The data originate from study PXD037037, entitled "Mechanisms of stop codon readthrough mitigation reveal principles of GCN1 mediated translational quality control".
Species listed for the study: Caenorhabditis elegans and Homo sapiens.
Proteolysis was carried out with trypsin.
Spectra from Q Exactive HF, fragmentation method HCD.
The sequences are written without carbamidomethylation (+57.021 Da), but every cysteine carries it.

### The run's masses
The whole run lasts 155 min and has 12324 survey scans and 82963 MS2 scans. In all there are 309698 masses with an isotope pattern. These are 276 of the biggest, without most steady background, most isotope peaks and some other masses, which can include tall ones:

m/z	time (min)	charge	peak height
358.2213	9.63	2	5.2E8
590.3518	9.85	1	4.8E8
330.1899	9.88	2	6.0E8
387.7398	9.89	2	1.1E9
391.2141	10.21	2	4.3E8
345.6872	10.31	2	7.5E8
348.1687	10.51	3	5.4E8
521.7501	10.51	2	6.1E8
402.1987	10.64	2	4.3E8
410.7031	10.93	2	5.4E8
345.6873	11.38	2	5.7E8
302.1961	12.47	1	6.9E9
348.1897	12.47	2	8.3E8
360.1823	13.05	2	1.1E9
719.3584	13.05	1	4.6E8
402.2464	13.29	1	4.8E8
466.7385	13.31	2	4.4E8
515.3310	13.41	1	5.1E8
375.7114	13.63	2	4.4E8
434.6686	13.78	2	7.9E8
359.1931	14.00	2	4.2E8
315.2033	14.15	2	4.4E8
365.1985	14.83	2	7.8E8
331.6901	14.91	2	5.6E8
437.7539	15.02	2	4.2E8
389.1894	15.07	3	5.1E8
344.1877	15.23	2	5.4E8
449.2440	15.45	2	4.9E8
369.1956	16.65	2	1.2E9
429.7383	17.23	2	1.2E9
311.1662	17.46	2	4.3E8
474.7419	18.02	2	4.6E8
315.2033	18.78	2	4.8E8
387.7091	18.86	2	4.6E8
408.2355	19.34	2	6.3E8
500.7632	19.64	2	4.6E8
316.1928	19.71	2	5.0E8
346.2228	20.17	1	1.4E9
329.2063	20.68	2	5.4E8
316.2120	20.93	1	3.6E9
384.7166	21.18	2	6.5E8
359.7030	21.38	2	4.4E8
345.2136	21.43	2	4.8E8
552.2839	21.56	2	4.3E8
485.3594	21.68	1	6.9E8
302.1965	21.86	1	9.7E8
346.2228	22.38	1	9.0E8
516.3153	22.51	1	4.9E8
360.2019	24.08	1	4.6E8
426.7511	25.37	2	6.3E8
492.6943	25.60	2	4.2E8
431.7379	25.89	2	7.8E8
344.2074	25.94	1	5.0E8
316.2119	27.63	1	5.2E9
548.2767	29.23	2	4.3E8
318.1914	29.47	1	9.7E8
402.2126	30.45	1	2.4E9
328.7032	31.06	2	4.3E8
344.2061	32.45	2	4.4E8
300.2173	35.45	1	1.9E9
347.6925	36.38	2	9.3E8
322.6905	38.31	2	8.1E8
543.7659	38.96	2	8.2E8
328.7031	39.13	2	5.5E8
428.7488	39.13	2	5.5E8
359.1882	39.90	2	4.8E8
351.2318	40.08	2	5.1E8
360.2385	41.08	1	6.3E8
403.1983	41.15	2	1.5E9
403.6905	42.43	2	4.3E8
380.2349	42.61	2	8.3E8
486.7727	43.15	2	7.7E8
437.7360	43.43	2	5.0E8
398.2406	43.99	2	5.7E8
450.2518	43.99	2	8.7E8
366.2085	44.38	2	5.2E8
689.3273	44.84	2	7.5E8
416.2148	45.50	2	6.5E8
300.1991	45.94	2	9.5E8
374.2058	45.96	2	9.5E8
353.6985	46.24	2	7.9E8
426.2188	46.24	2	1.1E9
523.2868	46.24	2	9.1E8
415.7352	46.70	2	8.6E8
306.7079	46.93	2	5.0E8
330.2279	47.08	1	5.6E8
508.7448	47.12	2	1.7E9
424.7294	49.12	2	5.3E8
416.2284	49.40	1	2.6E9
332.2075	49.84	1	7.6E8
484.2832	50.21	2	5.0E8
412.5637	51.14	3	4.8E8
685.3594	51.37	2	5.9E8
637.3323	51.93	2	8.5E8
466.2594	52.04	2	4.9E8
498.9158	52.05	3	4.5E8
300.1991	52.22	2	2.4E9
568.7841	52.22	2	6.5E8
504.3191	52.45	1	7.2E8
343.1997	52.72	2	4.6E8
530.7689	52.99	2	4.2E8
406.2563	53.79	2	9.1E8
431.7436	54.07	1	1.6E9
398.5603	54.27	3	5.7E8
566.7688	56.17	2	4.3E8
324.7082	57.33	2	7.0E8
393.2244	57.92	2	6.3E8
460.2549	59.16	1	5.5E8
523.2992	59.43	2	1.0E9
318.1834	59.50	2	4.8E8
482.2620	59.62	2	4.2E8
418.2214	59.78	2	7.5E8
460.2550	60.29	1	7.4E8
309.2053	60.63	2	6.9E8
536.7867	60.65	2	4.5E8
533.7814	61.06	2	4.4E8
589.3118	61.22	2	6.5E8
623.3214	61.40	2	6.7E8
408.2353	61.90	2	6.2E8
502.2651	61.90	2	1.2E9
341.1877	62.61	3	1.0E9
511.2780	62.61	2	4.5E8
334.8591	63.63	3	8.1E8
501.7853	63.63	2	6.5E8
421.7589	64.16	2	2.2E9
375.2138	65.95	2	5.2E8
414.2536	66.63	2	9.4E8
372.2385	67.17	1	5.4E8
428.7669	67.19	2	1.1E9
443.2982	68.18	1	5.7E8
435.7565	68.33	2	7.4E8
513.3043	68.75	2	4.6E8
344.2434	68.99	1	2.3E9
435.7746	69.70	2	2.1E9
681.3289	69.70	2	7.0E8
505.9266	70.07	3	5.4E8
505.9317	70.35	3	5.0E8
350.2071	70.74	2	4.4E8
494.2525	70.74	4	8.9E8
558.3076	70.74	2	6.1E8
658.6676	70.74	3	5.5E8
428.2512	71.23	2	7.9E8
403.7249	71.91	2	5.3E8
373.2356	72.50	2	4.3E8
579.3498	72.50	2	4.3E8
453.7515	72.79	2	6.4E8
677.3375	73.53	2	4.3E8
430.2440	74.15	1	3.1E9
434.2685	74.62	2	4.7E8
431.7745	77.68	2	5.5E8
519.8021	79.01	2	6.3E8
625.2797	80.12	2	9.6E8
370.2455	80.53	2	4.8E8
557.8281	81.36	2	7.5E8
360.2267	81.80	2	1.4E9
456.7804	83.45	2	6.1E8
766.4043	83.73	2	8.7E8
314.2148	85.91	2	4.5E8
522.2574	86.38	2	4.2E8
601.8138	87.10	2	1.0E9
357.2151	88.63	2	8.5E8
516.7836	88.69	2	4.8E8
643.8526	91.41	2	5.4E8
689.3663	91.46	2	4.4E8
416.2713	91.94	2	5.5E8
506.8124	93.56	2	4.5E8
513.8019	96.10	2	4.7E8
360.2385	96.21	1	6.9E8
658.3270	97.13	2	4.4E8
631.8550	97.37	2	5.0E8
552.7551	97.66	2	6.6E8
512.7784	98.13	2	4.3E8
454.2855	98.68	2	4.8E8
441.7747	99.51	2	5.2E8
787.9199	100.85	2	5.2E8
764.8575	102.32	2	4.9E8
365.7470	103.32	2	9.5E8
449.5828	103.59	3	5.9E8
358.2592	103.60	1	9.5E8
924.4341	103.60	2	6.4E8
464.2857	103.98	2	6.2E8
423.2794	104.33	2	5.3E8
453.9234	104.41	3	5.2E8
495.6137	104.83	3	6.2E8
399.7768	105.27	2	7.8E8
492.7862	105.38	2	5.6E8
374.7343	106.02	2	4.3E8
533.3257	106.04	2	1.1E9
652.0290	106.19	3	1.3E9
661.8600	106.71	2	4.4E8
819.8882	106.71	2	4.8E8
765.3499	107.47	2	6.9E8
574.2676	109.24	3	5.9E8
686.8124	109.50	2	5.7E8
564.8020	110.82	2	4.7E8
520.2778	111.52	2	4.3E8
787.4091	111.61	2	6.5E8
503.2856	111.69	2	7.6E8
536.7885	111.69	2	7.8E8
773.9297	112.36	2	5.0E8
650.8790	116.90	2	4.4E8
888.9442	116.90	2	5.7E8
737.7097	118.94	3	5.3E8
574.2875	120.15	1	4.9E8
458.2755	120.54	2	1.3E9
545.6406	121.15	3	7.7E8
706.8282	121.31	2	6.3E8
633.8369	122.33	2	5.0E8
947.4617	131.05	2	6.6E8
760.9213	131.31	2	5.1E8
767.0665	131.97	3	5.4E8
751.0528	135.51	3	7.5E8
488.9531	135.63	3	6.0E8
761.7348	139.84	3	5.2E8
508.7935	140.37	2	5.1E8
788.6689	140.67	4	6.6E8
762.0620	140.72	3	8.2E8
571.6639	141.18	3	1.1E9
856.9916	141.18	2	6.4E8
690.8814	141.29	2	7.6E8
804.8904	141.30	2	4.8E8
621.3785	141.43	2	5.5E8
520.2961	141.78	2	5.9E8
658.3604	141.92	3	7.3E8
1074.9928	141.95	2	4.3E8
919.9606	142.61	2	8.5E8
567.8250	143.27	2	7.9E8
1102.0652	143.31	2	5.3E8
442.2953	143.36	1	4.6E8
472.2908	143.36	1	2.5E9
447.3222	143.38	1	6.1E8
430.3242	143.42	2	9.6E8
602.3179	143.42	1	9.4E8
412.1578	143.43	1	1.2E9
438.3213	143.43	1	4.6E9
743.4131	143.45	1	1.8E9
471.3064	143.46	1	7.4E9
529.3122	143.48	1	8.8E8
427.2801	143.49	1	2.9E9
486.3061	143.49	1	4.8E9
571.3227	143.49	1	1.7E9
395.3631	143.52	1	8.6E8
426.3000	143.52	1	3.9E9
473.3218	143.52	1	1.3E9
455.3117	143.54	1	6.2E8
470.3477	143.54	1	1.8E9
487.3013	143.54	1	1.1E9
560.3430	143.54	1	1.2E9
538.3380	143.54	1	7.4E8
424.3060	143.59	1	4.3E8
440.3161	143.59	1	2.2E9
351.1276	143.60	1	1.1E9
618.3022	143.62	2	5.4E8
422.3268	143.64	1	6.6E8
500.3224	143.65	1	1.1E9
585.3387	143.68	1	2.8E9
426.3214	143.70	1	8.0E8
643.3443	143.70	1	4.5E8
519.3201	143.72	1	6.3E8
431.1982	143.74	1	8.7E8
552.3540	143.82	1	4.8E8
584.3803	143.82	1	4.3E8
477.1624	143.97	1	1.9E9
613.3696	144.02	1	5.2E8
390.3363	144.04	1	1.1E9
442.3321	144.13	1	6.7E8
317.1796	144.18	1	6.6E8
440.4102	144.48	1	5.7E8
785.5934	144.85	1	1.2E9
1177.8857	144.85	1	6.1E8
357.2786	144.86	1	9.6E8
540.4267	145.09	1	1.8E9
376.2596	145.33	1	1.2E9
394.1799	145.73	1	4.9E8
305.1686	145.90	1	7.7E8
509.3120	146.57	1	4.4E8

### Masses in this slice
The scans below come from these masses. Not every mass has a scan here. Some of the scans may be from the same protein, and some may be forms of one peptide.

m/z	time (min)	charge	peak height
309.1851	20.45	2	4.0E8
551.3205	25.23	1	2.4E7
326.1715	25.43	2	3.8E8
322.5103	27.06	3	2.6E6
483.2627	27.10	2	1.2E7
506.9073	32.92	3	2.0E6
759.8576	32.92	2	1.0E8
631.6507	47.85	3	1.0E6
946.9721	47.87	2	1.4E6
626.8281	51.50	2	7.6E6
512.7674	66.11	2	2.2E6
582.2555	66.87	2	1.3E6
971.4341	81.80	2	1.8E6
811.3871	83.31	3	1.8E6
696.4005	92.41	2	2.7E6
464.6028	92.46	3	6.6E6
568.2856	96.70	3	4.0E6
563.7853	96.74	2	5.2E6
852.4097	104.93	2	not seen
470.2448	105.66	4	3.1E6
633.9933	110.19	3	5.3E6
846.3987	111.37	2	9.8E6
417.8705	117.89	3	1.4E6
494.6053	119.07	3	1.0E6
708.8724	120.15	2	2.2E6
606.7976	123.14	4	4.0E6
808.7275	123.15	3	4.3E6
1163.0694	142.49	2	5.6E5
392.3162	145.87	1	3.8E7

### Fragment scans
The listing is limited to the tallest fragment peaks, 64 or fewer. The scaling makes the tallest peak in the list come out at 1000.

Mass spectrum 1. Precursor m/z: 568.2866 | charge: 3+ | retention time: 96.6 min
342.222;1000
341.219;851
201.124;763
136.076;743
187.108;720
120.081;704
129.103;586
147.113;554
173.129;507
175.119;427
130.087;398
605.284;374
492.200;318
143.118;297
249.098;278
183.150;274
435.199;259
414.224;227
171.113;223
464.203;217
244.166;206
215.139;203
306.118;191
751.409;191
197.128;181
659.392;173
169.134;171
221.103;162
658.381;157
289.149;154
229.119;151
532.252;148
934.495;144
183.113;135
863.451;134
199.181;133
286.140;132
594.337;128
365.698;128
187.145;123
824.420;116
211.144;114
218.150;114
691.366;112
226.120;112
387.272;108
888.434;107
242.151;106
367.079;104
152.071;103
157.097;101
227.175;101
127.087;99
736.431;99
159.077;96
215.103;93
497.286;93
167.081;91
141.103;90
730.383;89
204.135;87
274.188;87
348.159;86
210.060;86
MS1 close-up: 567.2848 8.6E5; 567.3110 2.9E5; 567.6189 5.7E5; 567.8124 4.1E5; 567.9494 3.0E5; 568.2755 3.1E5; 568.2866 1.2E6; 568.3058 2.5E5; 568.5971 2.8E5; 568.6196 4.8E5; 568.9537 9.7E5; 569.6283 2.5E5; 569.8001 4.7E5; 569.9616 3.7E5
Best match: DVDVHSGLEGGSYLVR (90%)
Protein: RING-type domain-containing protein (C18B12.4, Q9XX98)
Peak labels: immonium Y (136.076) | a2+ (187.108) | y1+ (175.119) | y7+ (751.409) | y3+ (387.272) | b2+ (215.103) | y2+ (274.188)

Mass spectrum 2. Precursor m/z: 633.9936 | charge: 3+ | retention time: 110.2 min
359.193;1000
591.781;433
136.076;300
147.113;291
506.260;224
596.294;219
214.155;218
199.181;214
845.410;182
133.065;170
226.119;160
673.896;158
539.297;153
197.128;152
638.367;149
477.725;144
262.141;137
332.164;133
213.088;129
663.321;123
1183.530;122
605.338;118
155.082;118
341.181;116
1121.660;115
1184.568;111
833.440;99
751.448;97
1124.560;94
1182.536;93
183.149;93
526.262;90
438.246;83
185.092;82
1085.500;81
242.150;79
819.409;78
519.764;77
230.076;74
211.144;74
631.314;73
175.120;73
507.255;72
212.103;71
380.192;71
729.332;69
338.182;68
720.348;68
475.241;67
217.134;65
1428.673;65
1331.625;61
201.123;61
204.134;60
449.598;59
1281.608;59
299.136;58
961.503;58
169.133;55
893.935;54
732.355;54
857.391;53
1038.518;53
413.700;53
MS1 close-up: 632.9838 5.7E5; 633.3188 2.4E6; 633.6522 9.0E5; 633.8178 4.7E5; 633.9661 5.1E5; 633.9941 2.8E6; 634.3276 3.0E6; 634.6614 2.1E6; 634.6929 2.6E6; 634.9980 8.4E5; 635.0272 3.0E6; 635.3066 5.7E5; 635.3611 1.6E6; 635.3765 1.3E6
Best match: IPGGSVQHYQIDVFPDK (99%)
Protein: Protein argonaute-1 (alg-2, O16720)
Peak labels: y3+ (359.193) | immonium Y (136.076) | y1+ (147.113) | y4+ (506.260) | y16+++ (596.294) | y15++ (845.410) | y2+ (262.141) | y3-H2O+ (341.181) | y7+ (833.440) | y9+ (1124.560) | a2+ (183.149) | int(PGGSVQ) (526.262) | b2+ (211.144) | y10++ (631.314) | int(PGG) (212.103) | b8-NH3++ (380.192) | y6+ (720.348) | int(PGGS) (299.136) | y8+ (961.503) | y16++ (893.935)

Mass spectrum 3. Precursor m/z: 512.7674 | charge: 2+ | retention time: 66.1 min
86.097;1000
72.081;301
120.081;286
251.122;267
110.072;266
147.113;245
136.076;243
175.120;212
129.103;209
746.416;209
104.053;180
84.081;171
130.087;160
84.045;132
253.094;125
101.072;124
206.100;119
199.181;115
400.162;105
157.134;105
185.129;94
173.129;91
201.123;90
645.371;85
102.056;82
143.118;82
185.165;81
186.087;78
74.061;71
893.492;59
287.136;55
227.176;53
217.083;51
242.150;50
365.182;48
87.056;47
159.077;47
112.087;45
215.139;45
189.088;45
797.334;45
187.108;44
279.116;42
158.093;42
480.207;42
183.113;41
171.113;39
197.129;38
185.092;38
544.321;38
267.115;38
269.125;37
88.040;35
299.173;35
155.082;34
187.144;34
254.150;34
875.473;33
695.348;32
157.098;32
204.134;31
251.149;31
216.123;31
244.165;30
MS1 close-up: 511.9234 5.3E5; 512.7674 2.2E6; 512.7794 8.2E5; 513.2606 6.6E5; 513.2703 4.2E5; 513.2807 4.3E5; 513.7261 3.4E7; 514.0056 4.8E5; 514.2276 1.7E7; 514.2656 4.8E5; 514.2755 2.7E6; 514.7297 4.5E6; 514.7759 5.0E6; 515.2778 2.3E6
Best match: MFTTQLQR (99%)
Protein: Protein argonaute-1 (alg-2, O16720)
Peak labels: immonium L/I (86.097) | immonium F (120.081) | a2+ (251.122) | y1+ (175.120) | y6+ (746.416) | immonium M (104.053) | immonium Q-NH3 (84.045) | immonium Q (101.072) | y5+ (645.371) | immonium T (74.061) | y7+ (893.492) | immonium R-NH3 (112.087) | b2+ (279.116) | y1-NH3+ (158.093) | y4+ (544.321) | y7-H2O+ (875.473)

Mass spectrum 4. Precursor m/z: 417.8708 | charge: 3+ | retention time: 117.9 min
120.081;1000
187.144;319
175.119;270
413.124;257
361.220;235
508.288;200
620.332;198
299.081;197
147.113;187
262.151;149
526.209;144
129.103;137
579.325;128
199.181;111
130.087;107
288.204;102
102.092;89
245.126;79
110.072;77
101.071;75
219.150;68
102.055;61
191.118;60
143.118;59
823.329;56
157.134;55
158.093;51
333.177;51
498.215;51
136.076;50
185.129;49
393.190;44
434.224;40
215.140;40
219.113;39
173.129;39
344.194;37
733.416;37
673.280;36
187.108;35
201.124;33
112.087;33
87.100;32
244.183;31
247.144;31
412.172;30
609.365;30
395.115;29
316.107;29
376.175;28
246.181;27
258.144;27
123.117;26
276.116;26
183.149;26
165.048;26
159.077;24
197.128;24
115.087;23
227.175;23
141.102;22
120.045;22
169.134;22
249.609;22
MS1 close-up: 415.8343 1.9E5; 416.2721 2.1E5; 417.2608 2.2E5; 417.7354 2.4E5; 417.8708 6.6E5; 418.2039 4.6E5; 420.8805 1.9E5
Best match: CHN(+0.98)LFAFVSR (75%)
Protein: RING-type domain-containing protein (C18B12.4, Q9XX98), if the peptide is right
Peak labels: immonium F (120.081) | y1+ (175.119) | b3+ (413.124) | y3+ (361.220) | y4+ (508.288) | y2+ (262.151) | b4+ (526.209) | y5+ (579.325) | y2-NH3+ (245.126) | immonium H (110.072) | int(FV-CO) (219.150) | int(FA-CO) (191.118) | y1-NH3+ (158.093) | a4+ (498.215) | int(FA) (219.113) | y3-NH3+ (344.194) | b5+ (673.280) | int(VS) (187.108) | immonium R-NH3 (112.087) | int(FV) (247.144) | b3-H2O+ (395.115)

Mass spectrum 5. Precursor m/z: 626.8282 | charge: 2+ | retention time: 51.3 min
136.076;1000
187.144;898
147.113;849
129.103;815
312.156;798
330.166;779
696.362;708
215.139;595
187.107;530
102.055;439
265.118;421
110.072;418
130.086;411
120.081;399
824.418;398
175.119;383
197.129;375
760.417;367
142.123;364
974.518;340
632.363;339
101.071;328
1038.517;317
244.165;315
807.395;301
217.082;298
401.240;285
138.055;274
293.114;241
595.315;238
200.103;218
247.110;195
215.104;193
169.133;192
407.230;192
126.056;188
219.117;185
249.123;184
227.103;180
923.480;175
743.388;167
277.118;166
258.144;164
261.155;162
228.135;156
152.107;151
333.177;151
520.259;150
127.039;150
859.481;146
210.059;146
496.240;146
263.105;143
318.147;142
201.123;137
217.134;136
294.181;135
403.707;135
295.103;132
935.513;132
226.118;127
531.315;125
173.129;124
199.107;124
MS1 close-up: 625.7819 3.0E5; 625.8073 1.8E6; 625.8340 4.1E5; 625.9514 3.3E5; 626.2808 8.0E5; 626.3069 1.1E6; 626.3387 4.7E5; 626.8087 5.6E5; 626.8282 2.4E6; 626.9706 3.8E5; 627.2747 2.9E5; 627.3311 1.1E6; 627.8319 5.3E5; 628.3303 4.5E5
Best match: LTDVQTSTM(+15.99)IK (99%)
Protein: Protein argonaute-1 (alg-2, O16720)
Peak labels: a2+ (187.144) | y1+ (147.113) | y1-H2O+ (129.103) | b3-H2O+ (312.156) | b3+ (330.166) | y6+ (696.362) | b2+ (215.139) | y1-NH3+ (130.086) | y7+ (824.418) | b2-H2O+ (197.129) | y7-CH4SO+ (760.417) | y9-CH4SO+ (974.518) | y6-CH4SO+ (632.363) | immonium Q (101.071) | y9+ (1038.517) | y7-NH3+ (807.395) | y5+ (595.315) | y3+ (407.230) | y8+ (923.480) | y7-H2O++ (403.707) | y5-CH4SO+ (531.315)

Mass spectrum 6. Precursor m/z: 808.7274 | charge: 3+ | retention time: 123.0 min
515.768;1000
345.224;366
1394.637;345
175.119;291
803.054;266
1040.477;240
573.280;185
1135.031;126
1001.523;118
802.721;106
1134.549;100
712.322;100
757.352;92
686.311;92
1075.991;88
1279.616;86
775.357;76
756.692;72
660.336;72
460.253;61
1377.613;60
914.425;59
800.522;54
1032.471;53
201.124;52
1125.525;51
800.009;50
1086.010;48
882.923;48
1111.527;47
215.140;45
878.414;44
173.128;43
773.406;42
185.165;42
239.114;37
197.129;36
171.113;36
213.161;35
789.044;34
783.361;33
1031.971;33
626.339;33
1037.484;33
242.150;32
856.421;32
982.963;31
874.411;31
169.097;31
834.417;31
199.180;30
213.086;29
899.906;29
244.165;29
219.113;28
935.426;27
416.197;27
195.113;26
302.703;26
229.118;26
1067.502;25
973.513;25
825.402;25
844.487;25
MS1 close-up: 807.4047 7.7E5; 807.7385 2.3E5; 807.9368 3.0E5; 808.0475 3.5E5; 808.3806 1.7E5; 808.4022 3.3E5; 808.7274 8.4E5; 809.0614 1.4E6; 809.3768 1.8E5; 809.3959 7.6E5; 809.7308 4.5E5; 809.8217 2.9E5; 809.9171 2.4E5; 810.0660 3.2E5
Best match: RPPGFAFVEYDDVRDAEDAVR (99%)
Protein: Probable splicing factor, arginine/serine-rich 6 (rsp-6, Q18409)
Peak labels: y9++ (515.768) | y3+ (345.224) | b12+ (1394.637) | y1+ (175.119) | prec-NH3+++ (803.054) | b18++ (1040.477) | y10++ (573.280) | b9+ (1001.523) | prec-H2O+++ (802.721) | y20++ (1134.549) | y12++ (712.322) | y7-H2O+ (757.352) | b19++ (1075.991) | b11+ (1279.616) | y7+ (775.357) | y20+++ (756.692) | y6+ (660.336) | y4+ (460.253) | b12-NH3+ (1377.613) | y8-NH3+ (914.425) | b18-NH3++ M+1 (1032.471) | int(VE-CO) (201.124) | b20++ (1125.525) | y19++ (1086.010) | b15++ (882.923) | b7+ (773.406) | int(AV) (171.113) | b18-NH3++ (1031.971) | b6+ (626.339) | y18++ (1037.484) | b17++ (982.963) | b15-NH3++ (874.411) | y15++ (899.906) | int(FA) (219.113) | y16++ (935.426) | int(PP) (195.113) | int(VE) (229.118) | b14++ (825.402)

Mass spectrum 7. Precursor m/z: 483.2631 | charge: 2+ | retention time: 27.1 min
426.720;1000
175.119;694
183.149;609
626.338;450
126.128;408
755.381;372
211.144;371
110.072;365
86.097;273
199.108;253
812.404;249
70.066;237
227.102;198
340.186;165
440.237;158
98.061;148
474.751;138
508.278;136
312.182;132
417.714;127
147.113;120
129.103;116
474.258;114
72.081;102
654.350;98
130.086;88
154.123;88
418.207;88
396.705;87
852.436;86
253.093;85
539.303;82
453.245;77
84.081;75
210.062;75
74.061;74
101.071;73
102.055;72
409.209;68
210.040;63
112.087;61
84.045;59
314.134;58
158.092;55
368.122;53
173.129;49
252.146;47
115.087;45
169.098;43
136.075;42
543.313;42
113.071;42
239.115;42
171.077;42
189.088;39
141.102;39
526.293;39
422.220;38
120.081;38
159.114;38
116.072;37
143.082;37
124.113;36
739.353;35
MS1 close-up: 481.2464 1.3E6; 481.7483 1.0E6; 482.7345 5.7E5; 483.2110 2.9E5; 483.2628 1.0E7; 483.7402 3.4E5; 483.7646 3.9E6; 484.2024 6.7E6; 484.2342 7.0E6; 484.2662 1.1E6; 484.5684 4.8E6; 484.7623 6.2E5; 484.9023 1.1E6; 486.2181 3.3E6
Best match: LPVSEQHR (90%)
Protein: Beta-lactamase-related domain-containing protein (lact-3, Q21569)
Peak labels: y7++ (426.720) | y1+ (175.119) | a2+ (183.149) | y6+ (755.381) | b2+ (211.144) | immonium H (110.072) | immonium L/I (86.097) | immonium P (70.066) | y3+ (440.237) | prec-NH3++ (474.751) | b5-H2O+ (508.278) | y2+ (312.182) | y7-H2O++ (417.714) | prec-H2O++ (474.258) | immonium V (72.081) | b6+ (654.350) | y7-NH3++ (418.207) | y7+ (852.436) | immonium Q (101.071) | immonium E (102.055) | immonium R-NH3 (112.087) | immonium E-H2O (84.045) | y1-NH3+ (158.092) | b5+ (526.293)

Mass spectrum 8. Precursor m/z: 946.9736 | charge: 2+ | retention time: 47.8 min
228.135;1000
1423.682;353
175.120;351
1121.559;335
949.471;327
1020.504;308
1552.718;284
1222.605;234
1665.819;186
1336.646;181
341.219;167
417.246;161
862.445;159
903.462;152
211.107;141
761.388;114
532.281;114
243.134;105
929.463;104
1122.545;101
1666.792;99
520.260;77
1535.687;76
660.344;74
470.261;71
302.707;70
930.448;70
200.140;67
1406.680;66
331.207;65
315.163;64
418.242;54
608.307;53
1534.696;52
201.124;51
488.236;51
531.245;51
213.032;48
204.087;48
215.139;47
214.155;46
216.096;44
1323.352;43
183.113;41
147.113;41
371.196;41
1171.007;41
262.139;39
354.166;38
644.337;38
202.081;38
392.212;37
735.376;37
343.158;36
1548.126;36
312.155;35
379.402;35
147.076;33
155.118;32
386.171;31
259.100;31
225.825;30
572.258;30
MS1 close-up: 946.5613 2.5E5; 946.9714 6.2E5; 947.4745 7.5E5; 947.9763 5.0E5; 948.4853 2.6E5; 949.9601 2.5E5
Best match: VQIESNTTASTTQNSGVR (99%)
Protein: Presenilin sel-12 (sel-12, P52166)
Peak labels: b2+ (228.135) | y14+ (1423.682) | y1+ (175.120) | y11+ (1121.559) | y9+ (949.471) | y10+ (1020.504) | y15+ (1552.718) | y12+ (1222.605) | y16+ (1665.819) | y13+ (1336.646) | b3+ (341.219) | y8+ (862.445) | b2-NH3+ (211.107) | y7+ (761.388) | y5+ (532.281) | int(IE) (243.134) | y15-NH3+ (1535.687) | y6+ (660.344) | b4+ (470.261) | a2+ (200.140) | y3+ (331.207) | y4+ (418.242) | y15-H2O+ (1534.696) | int(IE-CO) (215.139) | int(NT) (216.096) | int(QIE) (371.196) | int(SN) (202.081)

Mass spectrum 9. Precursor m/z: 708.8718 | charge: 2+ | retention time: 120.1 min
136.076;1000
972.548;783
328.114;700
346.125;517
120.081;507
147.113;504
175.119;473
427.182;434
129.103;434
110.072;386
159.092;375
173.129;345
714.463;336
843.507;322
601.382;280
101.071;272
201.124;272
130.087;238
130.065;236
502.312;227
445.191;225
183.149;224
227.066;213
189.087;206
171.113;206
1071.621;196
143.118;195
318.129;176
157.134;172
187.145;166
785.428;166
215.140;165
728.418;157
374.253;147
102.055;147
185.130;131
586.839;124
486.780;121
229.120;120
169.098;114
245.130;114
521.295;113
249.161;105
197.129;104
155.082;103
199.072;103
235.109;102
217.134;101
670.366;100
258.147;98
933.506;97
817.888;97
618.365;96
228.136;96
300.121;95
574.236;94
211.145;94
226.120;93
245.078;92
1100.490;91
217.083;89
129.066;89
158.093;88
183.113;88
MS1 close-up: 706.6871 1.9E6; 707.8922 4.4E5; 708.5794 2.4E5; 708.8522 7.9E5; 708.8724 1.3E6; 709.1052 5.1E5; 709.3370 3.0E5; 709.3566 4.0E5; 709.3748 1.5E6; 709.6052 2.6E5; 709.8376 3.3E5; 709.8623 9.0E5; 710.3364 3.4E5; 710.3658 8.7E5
Best match: (+42.01)-SDTVEELVQRAK (99%)
Protein: 14-3-3-like protein 1 (par-5, P41932)
Peak labels: y8+ (972.548) | b3-H2O+ (328.114) | b3+ (346.125) | y1+ (147.113) | b4-H2O+ (427.182) | y1-H2O+ (129.103) | y6+ (714.463) | y7+ (843.507) | y5+ (601.382) | immonium Q (101.071) | y2-NH3+ (201.124) | y1-NH3+ (130.087) | y4+ (502.312) | b4+ (445.191) | b2-H2O+ (227.066) | y9+ (1071.621) | a3+ (318.129) | y3+ (374.253) | a1+ (102.055) | y10++ (586.839) | y8++ (486.780) | int(VE) (229.120) | int(VQ) (228.136) | b5+ (574.236) | b2+ (245.078) | a2+ (217.083)

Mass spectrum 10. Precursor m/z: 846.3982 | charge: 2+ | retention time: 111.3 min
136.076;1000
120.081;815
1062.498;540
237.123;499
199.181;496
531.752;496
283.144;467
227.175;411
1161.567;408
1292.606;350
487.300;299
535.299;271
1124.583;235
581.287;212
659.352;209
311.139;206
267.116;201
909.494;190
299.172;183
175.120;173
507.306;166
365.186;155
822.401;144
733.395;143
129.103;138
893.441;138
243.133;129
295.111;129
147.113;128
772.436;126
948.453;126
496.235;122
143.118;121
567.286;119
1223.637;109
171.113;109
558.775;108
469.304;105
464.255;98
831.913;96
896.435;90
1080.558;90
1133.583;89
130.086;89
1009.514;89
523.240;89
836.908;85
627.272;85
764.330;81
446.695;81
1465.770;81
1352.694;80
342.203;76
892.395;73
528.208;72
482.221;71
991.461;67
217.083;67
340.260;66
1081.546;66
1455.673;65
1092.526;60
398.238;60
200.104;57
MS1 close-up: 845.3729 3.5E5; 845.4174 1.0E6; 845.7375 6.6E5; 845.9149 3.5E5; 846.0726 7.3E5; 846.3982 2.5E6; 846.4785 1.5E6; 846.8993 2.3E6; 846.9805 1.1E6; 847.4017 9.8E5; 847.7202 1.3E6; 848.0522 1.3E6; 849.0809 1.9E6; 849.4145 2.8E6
Best match: AVQVHPDSNNVMYFA (99%)
Protein: Protein argonaute-1 (alg-2, O16720)
Peak labels: immonium Y (136.076) | immonium F (120.081) | b10+ (1062.498) | y2+ (237.123) | b10++ (531.752) | int(YF-CO) (283.144) | b11+ (1161.567) | b12+ (1292.606) | b5+ (535.299) | b11++ (581.287) | int(YF) (311.139) | int(MY-CO) (267.116) | b3+ (299.172) | a5+ (507.306) | b7-H2O++ (365.186) | int(MY) (295.111) | b9+ (948.453) | a2+ (143.118) | b2+ (171.113) | b10-NH3++ (523.240) | int(PDSNNV) (627.272) | int(PDSNN) (528.208) | b13+ (1455.673) | b4+ (398.238)
Likely also present: LILEVSQHLGDNVVR [z=2] - y1+ (175.120) | b2+ (227.175) | b3+ (340.260) | b4+ (469.304) | y4+ (487.300) | y6+ (659.352) | y7+ (772.436) | y8+ (909.494) | y10+ (1124.583) | y12+ (1352.694) | y13+ (1465.770)

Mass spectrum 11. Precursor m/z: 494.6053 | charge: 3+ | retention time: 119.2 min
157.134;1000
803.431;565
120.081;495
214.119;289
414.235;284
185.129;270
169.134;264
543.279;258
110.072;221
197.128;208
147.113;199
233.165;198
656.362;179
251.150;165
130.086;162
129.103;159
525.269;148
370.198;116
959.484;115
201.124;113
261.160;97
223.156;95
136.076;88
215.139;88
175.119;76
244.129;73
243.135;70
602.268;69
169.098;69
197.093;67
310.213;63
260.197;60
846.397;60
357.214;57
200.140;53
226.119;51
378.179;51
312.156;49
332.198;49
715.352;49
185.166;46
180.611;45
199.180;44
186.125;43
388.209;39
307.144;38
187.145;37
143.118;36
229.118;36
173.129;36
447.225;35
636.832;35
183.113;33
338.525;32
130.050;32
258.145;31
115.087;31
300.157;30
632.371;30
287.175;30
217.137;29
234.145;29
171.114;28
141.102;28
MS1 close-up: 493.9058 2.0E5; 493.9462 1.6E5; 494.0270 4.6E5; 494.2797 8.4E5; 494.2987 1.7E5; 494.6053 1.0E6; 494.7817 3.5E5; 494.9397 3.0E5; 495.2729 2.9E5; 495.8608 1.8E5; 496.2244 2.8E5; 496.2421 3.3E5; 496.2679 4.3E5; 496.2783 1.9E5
Best match: VNIPVLMISHACK (99%)
Protein: RING-type domain-containing protein (C18B12.4, Q9XX98)
Peak labels: b2+ (214.119) | immonium H (110.072) | y1+ (147.113) | y1-NH3+ (130.086) | y1-H2O+ (129.103) | y8+ (959.484) | y5+ (602.268) | b2-NH3+ (197.093) | y7+ (846.397) | y3+ (378.179) | y6+ (715.352) | a2+ (186.125) | y2+ (307.144)

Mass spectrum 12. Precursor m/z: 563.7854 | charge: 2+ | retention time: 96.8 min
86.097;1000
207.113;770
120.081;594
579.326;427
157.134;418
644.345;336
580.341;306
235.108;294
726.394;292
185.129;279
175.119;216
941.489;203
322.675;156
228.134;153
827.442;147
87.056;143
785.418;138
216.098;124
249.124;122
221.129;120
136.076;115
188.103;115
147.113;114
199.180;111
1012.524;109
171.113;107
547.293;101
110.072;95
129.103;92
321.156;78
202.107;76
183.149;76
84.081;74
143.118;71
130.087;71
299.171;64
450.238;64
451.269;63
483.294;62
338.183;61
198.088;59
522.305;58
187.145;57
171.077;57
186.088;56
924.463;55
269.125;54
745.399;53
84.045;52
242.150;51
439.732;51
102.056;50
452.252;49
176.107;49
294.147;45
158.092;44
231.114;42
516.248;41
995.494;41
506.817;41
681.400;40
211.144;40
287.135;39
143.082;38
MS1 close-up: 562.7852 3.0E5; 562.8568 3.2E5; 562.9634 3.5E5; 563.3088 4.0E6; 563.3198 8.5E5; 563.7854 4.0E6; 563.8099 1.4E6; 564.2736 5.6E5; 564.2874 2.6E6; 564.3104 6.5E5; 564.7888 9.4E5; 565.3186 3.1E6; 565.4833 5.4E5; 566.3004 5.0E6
Best match: SFFTPPGVM(+15.99)K (98%)
Protein: Protein argonaute-1 (alg-2, O16720)
Peak labels: a2+ (207.113) | immonium F (120.081) | y6+ (644.345) | y6-CH4SO+ (580.341) | b2+ (235.108) | y6++ (322.675) | y1+ (147.113) | y5+ (547.293) | y1-H2O+ (129.103) | immonium K-NH3 (84.081) | y1-NH3+ (130.087) | y4+ (450.238) | y5-CH4SO+ (483.294) | y7+ (745.399) | y2+ (294.147)

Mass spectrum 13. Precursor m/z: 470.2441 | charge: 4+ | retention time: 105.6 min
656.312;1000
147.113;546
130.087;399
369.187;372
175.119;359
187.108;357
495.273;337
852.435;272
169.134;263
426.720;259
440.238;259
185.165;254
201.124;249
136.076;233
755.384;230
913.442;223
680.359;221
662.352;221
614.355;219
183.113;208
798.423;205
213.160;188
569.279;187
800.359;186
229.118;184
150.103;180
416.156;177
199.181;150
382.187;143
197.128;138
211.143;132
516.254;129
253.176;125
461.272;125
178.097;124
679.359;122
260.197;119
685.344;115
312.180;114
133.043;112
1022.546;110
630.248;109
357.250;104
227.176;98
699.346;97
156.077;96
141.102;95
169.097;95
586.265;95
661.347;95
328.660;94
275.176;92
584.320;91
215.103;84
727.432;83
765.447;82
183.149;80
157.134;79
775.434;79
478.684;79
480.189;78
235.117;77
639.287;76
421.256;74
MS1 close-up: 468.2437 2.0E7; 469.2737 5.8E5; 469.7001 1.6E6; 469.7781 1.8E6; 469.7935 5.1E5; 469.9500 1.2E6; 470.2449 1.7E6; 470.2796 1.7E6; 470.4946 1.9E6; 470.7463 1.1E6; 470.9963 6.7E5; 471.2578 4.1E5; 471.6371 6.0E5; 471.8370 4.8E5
Compared with scan 7, the neutral mass is about 912.44 Da heavier. Recurring here: scan 7's y1+, y2+, y3+, y6+, y7+ and y7++.
Best match: LDVDYHIGLPVSEQHR (99%)
Protein: Beta-lactamase-related domain-containing protein (lact-3, Q21569)
Peak labels: y5+ (656.312) | y6-H2O++ (369.187) | y1+ (175.119) | y7+ (852.435) | y7++ (426.720) | y3+ (440.238) | a2+ (201.124) | immonium Y (136.076) | y6+ (755.384) | b8+ (913.442) | y4+ (569.279) | b2+ (229.118) | int(DYH) (416.156) | y2+ (312.180) | y9+ (1022.546) | y5++ (328.660) | y5-NH3+ (639.287) | int(HIGL) (421.256)

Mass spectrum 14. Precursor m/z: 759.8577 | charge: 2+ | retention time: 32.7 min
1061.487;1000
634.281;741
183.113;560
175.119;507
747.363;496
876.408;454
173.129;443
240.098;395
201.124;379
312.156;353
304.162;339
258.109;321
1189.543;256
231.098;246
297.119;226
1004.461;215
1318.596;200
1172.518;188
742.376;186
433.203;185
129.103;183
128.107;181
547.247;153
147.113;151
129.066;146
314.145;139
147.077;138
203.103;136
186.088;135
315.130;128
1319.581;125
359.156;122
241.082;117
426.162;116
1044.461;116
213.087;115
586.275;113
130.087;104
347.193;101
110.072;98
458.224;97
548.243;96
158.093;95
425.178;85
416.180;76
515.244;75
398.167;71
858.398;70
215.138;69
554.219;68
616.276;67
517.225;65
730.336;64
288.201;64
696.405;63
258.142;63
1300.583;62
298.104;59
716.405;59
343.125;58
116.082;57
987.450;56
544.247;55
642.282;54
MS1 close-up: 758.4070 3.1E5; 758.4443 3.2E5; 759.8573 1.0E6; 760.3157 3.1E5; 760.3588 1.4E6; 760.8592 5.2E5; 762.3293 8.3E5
Best match: VTEQGQELSNEER (99%)
Protein: 14-3-3-like protein 1 (par-5, P41932)
Peak labels: y9+ (1061.487) | y5+ (634.281) | b2-H2O+ (183.113) | y1+ (175.119) | y6+ (747.363) | y7+ (876.408) | a2+ (173.129) | int(EQ-H2O) (240.098) | b2+ (201.124) | b3-H2O+ (312.156) | y2+ (304.162) | int(EQ) (258.109) | y10+ (1189.543) | int(TE) (231.098) | int(EQG-H2O) (297.119) | y8+ (1004.461) | y11+ (1318.596) | y10-NH3+ (1172.518) | y3+ (433.203) | y4+ (547.247) | int(QGQ) (314.145) | int(TE-CO) (203.103) | int(QG) (186.088) | int(EQG) (315.130) | int(TEQ) (359.156) | y9-NH3+ (1044.461) | int(TE-H2O) (213.087) | y10-H2O++ (586.275) | b4+ (458.224) | y1-NH3+ (158.093) | y3-NH3+ (416.180) | b5+ (515.244) | y7-H2O+ (858.398) | y6-NH3+ (730.336) | y11-H2O+ (1300.583)

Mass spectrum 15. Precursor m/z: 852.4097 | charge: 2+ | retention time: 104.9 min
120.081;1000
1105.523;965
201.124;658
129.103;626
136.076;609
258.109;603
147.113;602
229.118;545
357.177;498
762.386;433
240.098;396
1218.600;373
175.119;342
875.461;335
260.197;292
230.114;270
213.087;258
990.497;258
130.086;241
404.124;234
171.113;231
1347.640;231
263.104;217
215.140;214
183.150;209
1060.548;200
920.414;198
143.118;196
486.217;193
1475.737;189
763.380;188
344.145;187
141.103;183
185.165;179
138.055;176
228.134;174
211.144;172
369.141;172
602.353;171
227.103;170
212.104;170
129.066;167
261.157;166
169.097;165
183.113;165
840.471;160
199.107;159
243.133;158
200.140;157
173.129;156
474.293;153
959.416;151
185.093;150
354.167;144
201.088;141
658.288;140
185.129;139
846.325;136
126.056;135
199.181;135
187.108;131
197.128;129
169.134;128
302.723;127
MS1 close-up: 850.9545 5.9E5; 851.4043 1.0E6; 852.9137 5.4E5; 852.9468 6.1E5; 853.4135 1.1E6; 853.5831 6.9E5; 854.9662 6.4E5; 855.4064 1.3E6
Best match: VEQELN(+0.98)DICQDVLK (99%)
Protein: 14-3-3-like protein 1 (par-5, P41932)
Peak labels: y9+ (1105.523) | a2+ (201.124) | y1-H2O+ (129.103) | y1+ (147.113) | b2+ (229.118) | b3+ (357.177) | y6+ (762.386) | y10+ (1218.600) | y7+ (875.461) | y2+ (260.197) | y8+ (990.497) | y1-NH3+ (130.086) | int(CQD) (404.124) | y11+ (1347.640) | b4+ (486.217) | int(LN(+0.98)D) (344.145) | y5+ (602.353) | y4+ (474.293)

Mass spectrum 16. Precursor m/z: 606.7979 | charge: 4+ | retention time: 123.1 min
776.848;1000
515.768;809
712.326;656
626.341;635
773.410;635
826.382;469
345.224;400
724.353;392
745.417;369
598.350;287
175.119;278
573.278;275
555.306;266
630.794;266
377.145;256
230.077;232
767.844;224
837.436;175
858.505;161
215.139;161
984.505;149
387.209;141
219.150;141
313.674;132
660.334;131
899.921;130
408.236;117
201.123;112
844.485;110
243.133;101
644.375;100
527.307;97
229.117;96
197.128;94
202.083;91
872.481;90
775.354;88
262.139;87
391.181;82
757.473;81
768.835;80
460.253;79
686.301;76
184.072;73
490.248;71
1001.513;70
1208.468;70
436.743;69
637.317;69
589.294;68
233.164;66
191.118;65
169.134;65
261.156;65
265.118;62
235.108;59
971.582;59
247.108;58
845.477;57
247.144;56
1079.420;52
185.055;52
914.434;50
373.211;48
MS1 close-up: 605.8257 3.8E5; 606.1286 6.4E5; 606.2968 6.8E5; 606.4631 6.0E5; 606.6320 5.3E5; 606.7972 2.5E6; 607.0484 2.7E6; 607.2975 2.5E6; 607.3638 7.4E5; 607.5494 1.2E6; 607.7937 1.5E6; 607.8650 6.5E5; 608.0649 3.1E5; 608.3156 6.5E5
The same neutral mass as scan 6, in a different charge state and at about the same time. The peaks in common include that scan's y3+, y4+, y6+, y7+, y9++, y10++, y12++ and y15++.
Best match: RPPGFAFVEYDDVRDAEDAVR (99%)
Protein: Probable splicing factor, arginine/serine-rich 6 (rsp-6, Q18409)
Peak labels: y13++ (776.848) | y9++ (515.768) | y12++ (712.326) | b6+ (626.341) | b7+ (773.410) | y14++ (826.382) | y3+ (345.224) | a7+ (745.417) | a6+ (598.350) | y1+ (175.119) | y10++ (573.278) | b5+ (555.306) | y11++ (630.794) | y13-H2O++ (767.844) | b7++ (387.209) | int(FV-CO) (219.150) | b6++ (313.674) | y6+ (660.334) | y15++ (899.921) | b4+ (408.236) | int(VE-CO) (201.123) | a8+ (844.485) | a5+ (527.307) | int(VE) (229.117) | b8+ (872.481) | y7+ (775.354) | y4+ (460.253) | b9+ (1001.513) | b8++ (436.743) | y5+ (589.294) | int(FV) (247.144) | y8-NH3+ (914.434)
Likely also present: NDFISFVEDK [z=2] - b2+ (230.077) | y2+ (262.139) | b3+ (377.145) | y3+ (391.181) | y4+ (490.248) | y5+ (637.317) | y6+ (724.353) | y7+ (837.436) | y8+ (984.505)

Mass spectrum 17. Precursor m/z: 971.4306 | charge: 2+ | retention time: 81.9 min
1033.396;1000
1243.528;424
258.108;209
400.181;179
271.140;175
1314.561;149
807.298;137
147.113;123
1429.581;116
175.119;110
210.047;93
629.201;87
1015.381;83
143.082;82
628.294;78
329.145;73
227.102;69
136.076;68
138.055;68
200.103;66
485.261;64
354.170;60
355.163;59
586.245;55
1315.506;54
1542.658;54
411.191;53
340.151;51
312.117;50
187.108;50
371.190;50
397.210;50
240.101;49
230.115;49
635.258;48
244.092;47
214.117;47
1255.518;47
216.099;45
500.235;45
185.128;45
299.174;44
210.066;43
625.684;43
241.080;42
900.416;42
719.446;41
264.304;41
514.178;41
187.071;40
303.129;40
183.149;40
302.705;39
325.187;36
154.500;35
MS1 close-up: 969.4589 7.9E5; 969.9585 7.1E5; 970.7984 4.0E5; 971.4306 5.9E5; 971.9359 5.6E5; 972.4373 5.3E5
Best match: AAQELDAPIPEGDDDEEK (99%)
Protein: Pre-mRNA-splicing factor Syf1/CRNKL1-like C-terminal HAT-repeats domain-containing protein (syf-3, A9D4S6)
Peak labels: y9+ (1033.396) | y11+ (1243.528) | int(QE) (258.108) | b4+ (400.181) | b3+ (271.140) | y12+ (1314.561) | y7+ (807.298) | y1+ (147.113) | y13+ (1429.581) | int(PEGDDD) (629.201) | y9-H2O+ (1015.381) | b2+ (143.082) | b6+ (628.294) | int(AQE) (329.145) | int(PE) (227.102) | int(AQ) (200.103) | y14+ (1542.658) | int(QEL) (371.190) | int(LDAP) (397.210) | int(QE-CO) (230.115) | y5+ (635.258) | int(PEGDD) (514.178) | int(DA) (187.071)

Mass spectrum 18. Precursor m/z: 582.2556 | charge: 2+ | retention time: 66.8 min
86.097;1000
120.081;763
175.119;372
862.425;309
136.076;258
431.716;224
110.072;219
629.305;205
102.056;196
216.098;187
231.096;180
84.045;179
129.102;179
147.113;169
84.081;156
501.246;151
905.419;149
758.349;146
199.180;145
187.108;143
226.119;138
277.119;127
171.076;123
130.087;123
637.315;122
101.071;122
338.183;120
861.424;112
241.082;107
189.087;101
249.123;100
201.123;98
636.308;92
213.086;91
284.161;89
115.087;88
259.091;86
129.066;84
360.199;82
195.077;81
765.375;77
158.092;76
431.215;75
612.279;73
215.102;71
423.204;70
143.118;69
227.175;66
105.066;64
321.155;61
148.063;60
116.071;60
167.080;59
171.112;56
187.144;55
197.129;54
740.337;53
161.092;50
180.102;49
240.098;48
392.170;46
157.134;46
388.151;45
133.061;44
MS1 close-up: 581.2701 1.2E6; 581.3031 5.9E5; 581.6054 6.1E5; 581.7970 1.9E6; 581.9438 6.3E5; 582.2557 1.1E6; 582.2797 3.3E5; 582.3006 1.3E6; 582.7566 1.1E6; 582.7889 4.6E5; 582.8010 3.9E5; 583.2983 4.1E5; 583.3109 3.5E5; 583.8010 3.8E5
Best match: EEFEQYYR (99%)
Protein: Exocyst complex component 6 (sec-15, Q18286)
Peak labels: immonium F (120.081) | y1+ (175.119) | immonium Y (136.076) | y4+ (629.305) | a1+ (102.056) | a2+ (231.096) | immonium E-H2O (84.045) | y3+ (501.246) | y6+ (905.419) | y5+ (758.349) | immonium Q (101.071) | y2+ (338.183) | b2-H2O+ (241.082) | b2+ (259.091) | y1-NH3+ (158.092) | y4-NH3+ (612.279) | y2-NH3+ (321.155) | y5-H2O+ (740.337) | b3-H2O+ (388.151)

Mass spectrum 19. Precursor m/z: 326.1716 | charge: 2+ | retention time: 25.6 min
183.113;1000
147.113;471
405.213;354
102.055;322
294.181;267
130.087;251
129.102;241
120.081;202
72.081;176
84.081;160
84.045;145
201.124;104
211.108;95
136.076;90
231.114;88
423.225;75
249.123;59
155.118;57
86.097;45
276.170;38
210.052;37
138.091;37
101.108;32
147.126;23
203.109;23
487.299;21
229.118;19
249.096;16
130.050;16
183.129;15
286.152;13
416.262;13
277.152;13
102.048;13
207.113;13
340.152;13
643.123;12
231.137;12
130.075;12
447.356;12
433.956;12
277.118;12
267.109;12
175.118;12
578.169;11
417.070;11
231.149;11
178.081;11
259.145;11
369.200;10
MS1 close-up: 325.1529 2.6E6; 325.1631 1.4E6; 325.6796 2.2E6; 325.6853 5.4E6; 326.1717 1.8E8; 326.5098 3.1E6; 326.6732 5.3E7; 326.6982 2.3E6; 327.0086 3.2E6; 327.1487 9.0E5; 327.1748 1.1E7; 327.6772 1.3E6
Best match: none found

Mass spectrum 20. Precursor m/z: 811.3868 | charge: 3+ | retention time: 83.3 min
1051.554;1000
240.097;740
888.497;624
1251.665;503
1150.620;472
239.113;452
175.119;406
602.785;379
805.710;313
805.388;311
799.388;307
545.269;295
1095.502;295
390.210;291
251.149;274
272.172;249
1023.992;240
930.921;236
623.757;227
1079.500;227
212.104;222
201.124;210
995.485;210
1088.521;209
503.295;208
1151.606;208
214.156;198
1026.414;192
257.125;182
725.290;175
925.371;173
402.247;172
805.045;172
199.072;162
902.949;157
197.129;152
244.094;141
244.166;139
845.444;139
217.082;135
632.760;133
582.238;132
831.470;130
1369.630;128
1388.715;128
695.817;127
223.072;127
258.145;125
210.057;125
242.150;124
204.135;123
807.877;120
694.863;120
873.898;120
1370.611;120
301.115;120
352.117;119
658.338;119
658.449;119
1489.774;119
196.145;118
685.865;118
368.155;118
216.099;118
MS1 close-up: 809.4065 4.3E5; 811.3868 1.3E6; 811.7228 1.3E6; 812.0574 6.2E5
Best match: QQEGGGADAETHTVYGTNLITNR (99%)
Protein: Presenilin sel-12 (sel-12, P52166)
Peak labels: y9+ (1051.554) | b2-NH3+ (240.097) | y8+ (888.497) | y11+ (1251.665) | y10+ (1150.620) | b2-H2O+ (239.113) | y1+ (175.119) | prec-NH3+++ (805.710) | prec-H2O+++ (805.388) | y3+ (390.210) | y20++ (1023.992) | y21-H2O++ (1079.500) | int(TV) (201.124) | y19++ (995.485) | y21++ (1088.521) | y4+ (503.295) | b11-H2O+ (1026.414) | b2+ (257.125) | b8-H2O+ (725.290) | b10-H2O+ (925.371) | y16++ (902.949) | int(EGG) (244.094) | y15++ (845.444) | b13-H2O++ (632.760) | b12-H2O++ (582.238) | y7+ (831.470) | y12+ (1388.715) | y12++ (694.863) | int(EGGG) (301.115) | y13+ (1489.774) | y12-H2O++ (685.865) | b3-H2O+ (368.155) | int(TN) (216.099)

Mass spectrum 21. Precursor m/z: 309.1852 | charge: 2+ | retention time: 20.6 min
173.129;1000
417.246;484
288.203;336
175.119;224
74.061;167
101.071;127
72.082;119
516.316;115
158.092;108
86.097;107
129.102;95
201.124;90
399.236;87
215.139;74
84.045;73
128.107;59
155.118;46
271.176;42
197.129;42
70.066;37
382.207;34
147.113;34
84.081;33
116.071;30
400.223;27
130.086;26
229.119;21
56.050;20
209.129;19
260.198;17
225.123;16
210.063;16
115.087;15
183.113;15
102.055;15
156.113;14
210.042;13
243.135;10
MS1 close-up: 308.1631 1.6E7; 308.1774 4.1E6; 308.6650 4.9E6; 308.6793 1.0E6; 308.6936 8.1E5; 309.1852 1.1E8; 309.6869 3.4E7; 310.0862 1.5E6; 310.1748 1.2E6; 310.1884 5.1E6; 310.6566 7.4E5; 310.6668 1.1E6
Best match: none found

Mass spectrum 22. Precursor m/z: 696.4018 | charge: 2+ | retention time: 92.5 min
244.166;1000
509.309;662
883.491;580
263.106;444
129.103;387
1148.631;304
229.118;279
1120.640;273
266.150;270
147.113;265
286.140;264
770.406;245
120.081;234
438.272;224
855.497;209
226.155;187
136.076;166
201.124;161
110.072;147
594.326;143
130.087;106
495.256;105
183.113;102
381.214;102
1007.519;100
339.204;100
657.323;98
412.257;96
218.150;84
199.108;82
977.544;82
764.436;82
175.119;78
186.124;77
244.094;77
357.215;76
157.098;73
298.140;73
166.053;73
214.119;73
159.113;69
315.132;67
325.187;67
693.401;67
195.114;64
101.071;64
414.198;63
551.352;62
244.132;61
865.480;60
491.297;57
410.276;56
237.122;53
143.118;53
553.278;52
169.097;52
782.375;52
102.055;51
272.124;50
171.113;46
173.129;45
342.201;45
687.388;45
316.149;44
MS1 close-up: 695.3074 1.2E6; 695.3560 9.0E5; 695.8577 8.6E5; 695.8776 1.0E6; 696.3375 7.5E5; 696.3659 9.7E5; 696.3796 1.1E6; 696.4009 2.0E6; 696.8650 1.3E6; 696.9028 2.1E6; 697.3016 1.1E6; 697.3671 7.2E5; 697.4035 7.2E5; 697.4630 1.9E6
Best match: ERELELIPPAPK (99%)
Protein: Pre-mRNA-splicing factor Syf1/CRNKL1-like C-terminal HAT-repeats domain-containing protein (syf-3, A9D4S6)
Peak labels: y2+ (244.166) | y5+ (509.309) | b7+ (883.491) | y1-H2O+ (129.103) | b10+ (1148.631) | a10+ (1120.640) | int(PPA) (266.150) | y1+ (147.113) | b6+ (770.406) | a7+ (855.497) | y2-H2O+ (226.155) | y1-NH3+ (130.087) | b5+ (657.323) | y4+ (412.257) | b7-H2O+ (865.480) | a1+ (102.055) | prec-H2O++ (687.388)

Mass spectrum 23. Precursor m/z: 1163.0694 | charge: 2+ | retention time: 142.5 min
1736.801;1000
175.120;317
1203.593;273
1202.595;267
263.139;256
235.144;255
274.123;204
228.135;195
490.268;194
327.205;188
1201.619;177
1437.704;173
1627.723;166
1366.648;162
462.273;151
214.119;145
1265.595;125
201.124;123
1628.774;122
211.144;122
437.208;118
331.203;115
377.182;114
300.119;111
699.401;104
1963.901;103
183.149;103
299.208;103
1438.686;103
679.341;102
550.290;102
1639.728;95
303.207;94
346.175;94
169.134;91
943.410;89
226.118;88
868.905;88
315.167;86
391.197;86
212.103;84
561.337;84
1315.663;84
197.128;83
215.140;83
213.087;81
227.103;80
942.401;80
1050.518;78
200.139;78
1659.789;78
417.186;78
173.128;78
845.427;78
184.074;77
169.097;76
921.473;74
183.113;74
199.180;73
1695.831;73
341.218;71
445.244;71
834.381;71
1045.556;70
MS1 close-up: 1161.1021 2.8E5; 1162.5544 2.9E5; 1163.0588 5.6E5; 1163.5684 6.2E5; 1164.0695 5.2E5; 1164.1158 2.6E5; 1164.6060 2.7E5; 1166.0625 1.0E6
Best match: VYVGGLPSDATSQELEEIFDR (99%)
Protein: Probable splicing factor, arginine/serine-rich 6 (rsp-6, Q18409)
Peak labels: y15+ (1736.801) | y1+ (175.120) | b2+ (263.139) | a2+ (235.144) | int(GGL) (228.135) | int(VGGL) (327.205) | y12+ (1437.704) | y11+ (1366.648) | int(VGG) (214.119) | y10+ (1265.595) | b16-H2O+ (1628.774) | y3+ (437.208) | int(YVGG) (377.182) | int(PSD) (300.119) | y18+ (1963.901) | y5+ (679.341) | y4+ (550.290) | y14+ (1639.728) | y15++ (868.905) | y8+ (1050.518) | y7+ (921.473)

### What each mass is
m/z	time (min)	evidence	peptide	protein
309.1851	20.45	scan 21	no label	-
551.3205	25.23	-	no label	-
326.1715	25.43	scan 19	no label	-
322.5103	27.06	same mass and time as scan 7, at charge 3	LPVSEQHR	lact-3
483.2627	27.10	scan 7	LPVSEQHR	lact-3
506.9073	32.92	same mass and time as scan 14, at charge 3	VTEQGQELSNEER	par-5
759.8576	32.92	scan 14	VTEQGQELSNEER	par-5
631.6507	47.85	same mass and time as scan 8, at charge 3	VQIESNTTASTTQNSGVR	sel-12
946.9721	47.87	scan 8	VQIESNTTASTTQNSGVR	sel-12
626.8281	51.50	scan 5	LTDVQTSTM(+15.99)IK	alg-2
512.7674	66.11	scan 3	MFTTQLQR	alg-2
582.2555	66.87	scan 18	EEFEQYYR	sec-15
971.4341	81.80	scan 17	AAQELDAPIPEGDDDEEK	syf-3
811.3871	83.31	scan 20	QQEGGGADAETHTVYGTNLITNR	sel-12
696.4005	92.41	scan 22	ERELELIPPAPK	syf-3
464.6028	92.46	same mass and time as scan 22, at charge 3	ERELELIPPAPK	syf-3
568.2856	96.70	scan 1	DVDVHSGLEGGSYLVR	C18B12.4
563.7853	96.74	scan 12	SFFTPPGVM(+15.99)K	alg-2
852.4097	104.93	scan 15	VEQELN(+0.98)DICQDVLK	par-5
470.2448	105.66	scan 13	LDVDYHIGLPVSEQHR	lact-3
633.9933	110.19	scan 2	IPGGSVQHYQIDVFPDK	alg-2
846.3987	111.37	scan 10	AVQVHPDSNNVMYFA	alg-2
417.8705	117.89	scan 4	CHN(+0.98)LFAFVSR (uncertain)	C18B12.4, if the peptide is right
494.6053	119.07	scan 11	VNIPVLMISHACK	C18B12.4
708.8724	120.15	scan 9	(+42.01)-SDTVEELVQRAK	par-5
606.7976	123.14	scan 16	RPPGFAFVEYDDVRDAEDAVR	rsp-6
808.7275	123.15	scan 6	RPPGFAFVEYDDVRDAEDAVR	rsp-6
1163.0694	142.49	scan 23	VYVGGLPSDATSQELEEIFDR	rsp-6
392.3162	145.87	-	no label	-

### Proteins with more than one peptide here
- Scans 1 and 11: 2 peptides of RING-type domain-containing protein (C18B12.4, Q9XX98). These scans cover residues 149-161 and 381-396 of its 456 residues. Scan 4 may belong here too.
- Scans 2, 3, 5, 10 and 12: 5 peptides of Protein argonaute-1 (alg-2, O16720). These scans cover residues 88-104, 219-228, 404-414, 518-525 and 896-910 of its 910 residues.
- Scans 6, 16 and 23: 2 peptides of Probable splicing factor, arginine/serine-rich 6 (rsp-6, Q18409). These scans cover residues 5-25 and 37-57 of its 179 residues.
- Scans 7 and 13: 2 peptides of Beta-lactamase-related domain-containing protein (lact-3, Q21569). These scans cover residues 225-240 of its 431 residues.
- Scans 8 and 20: 2 peptides of Presenilin sel-12 (sel-12, P52166). These scans cover residues 7-29 and 314-331 of its 444 residues.
- Scans 9, 14 and 15: 3 peptides of 14-3-3-like protein 1 (par-5, P41932). These scans cover residues 2-13, 31-43 and 88-101 of its 248 residues.
- Scans 17 and 22: 2 peptides of Pre-mRNA-splicing factor Syf1/CRNKL1-like C-terminal HAT-repeats domain-containing protein (syf-3, A9D4S6). These scans cover residues 44-55 and 681-698 of its 747 residues.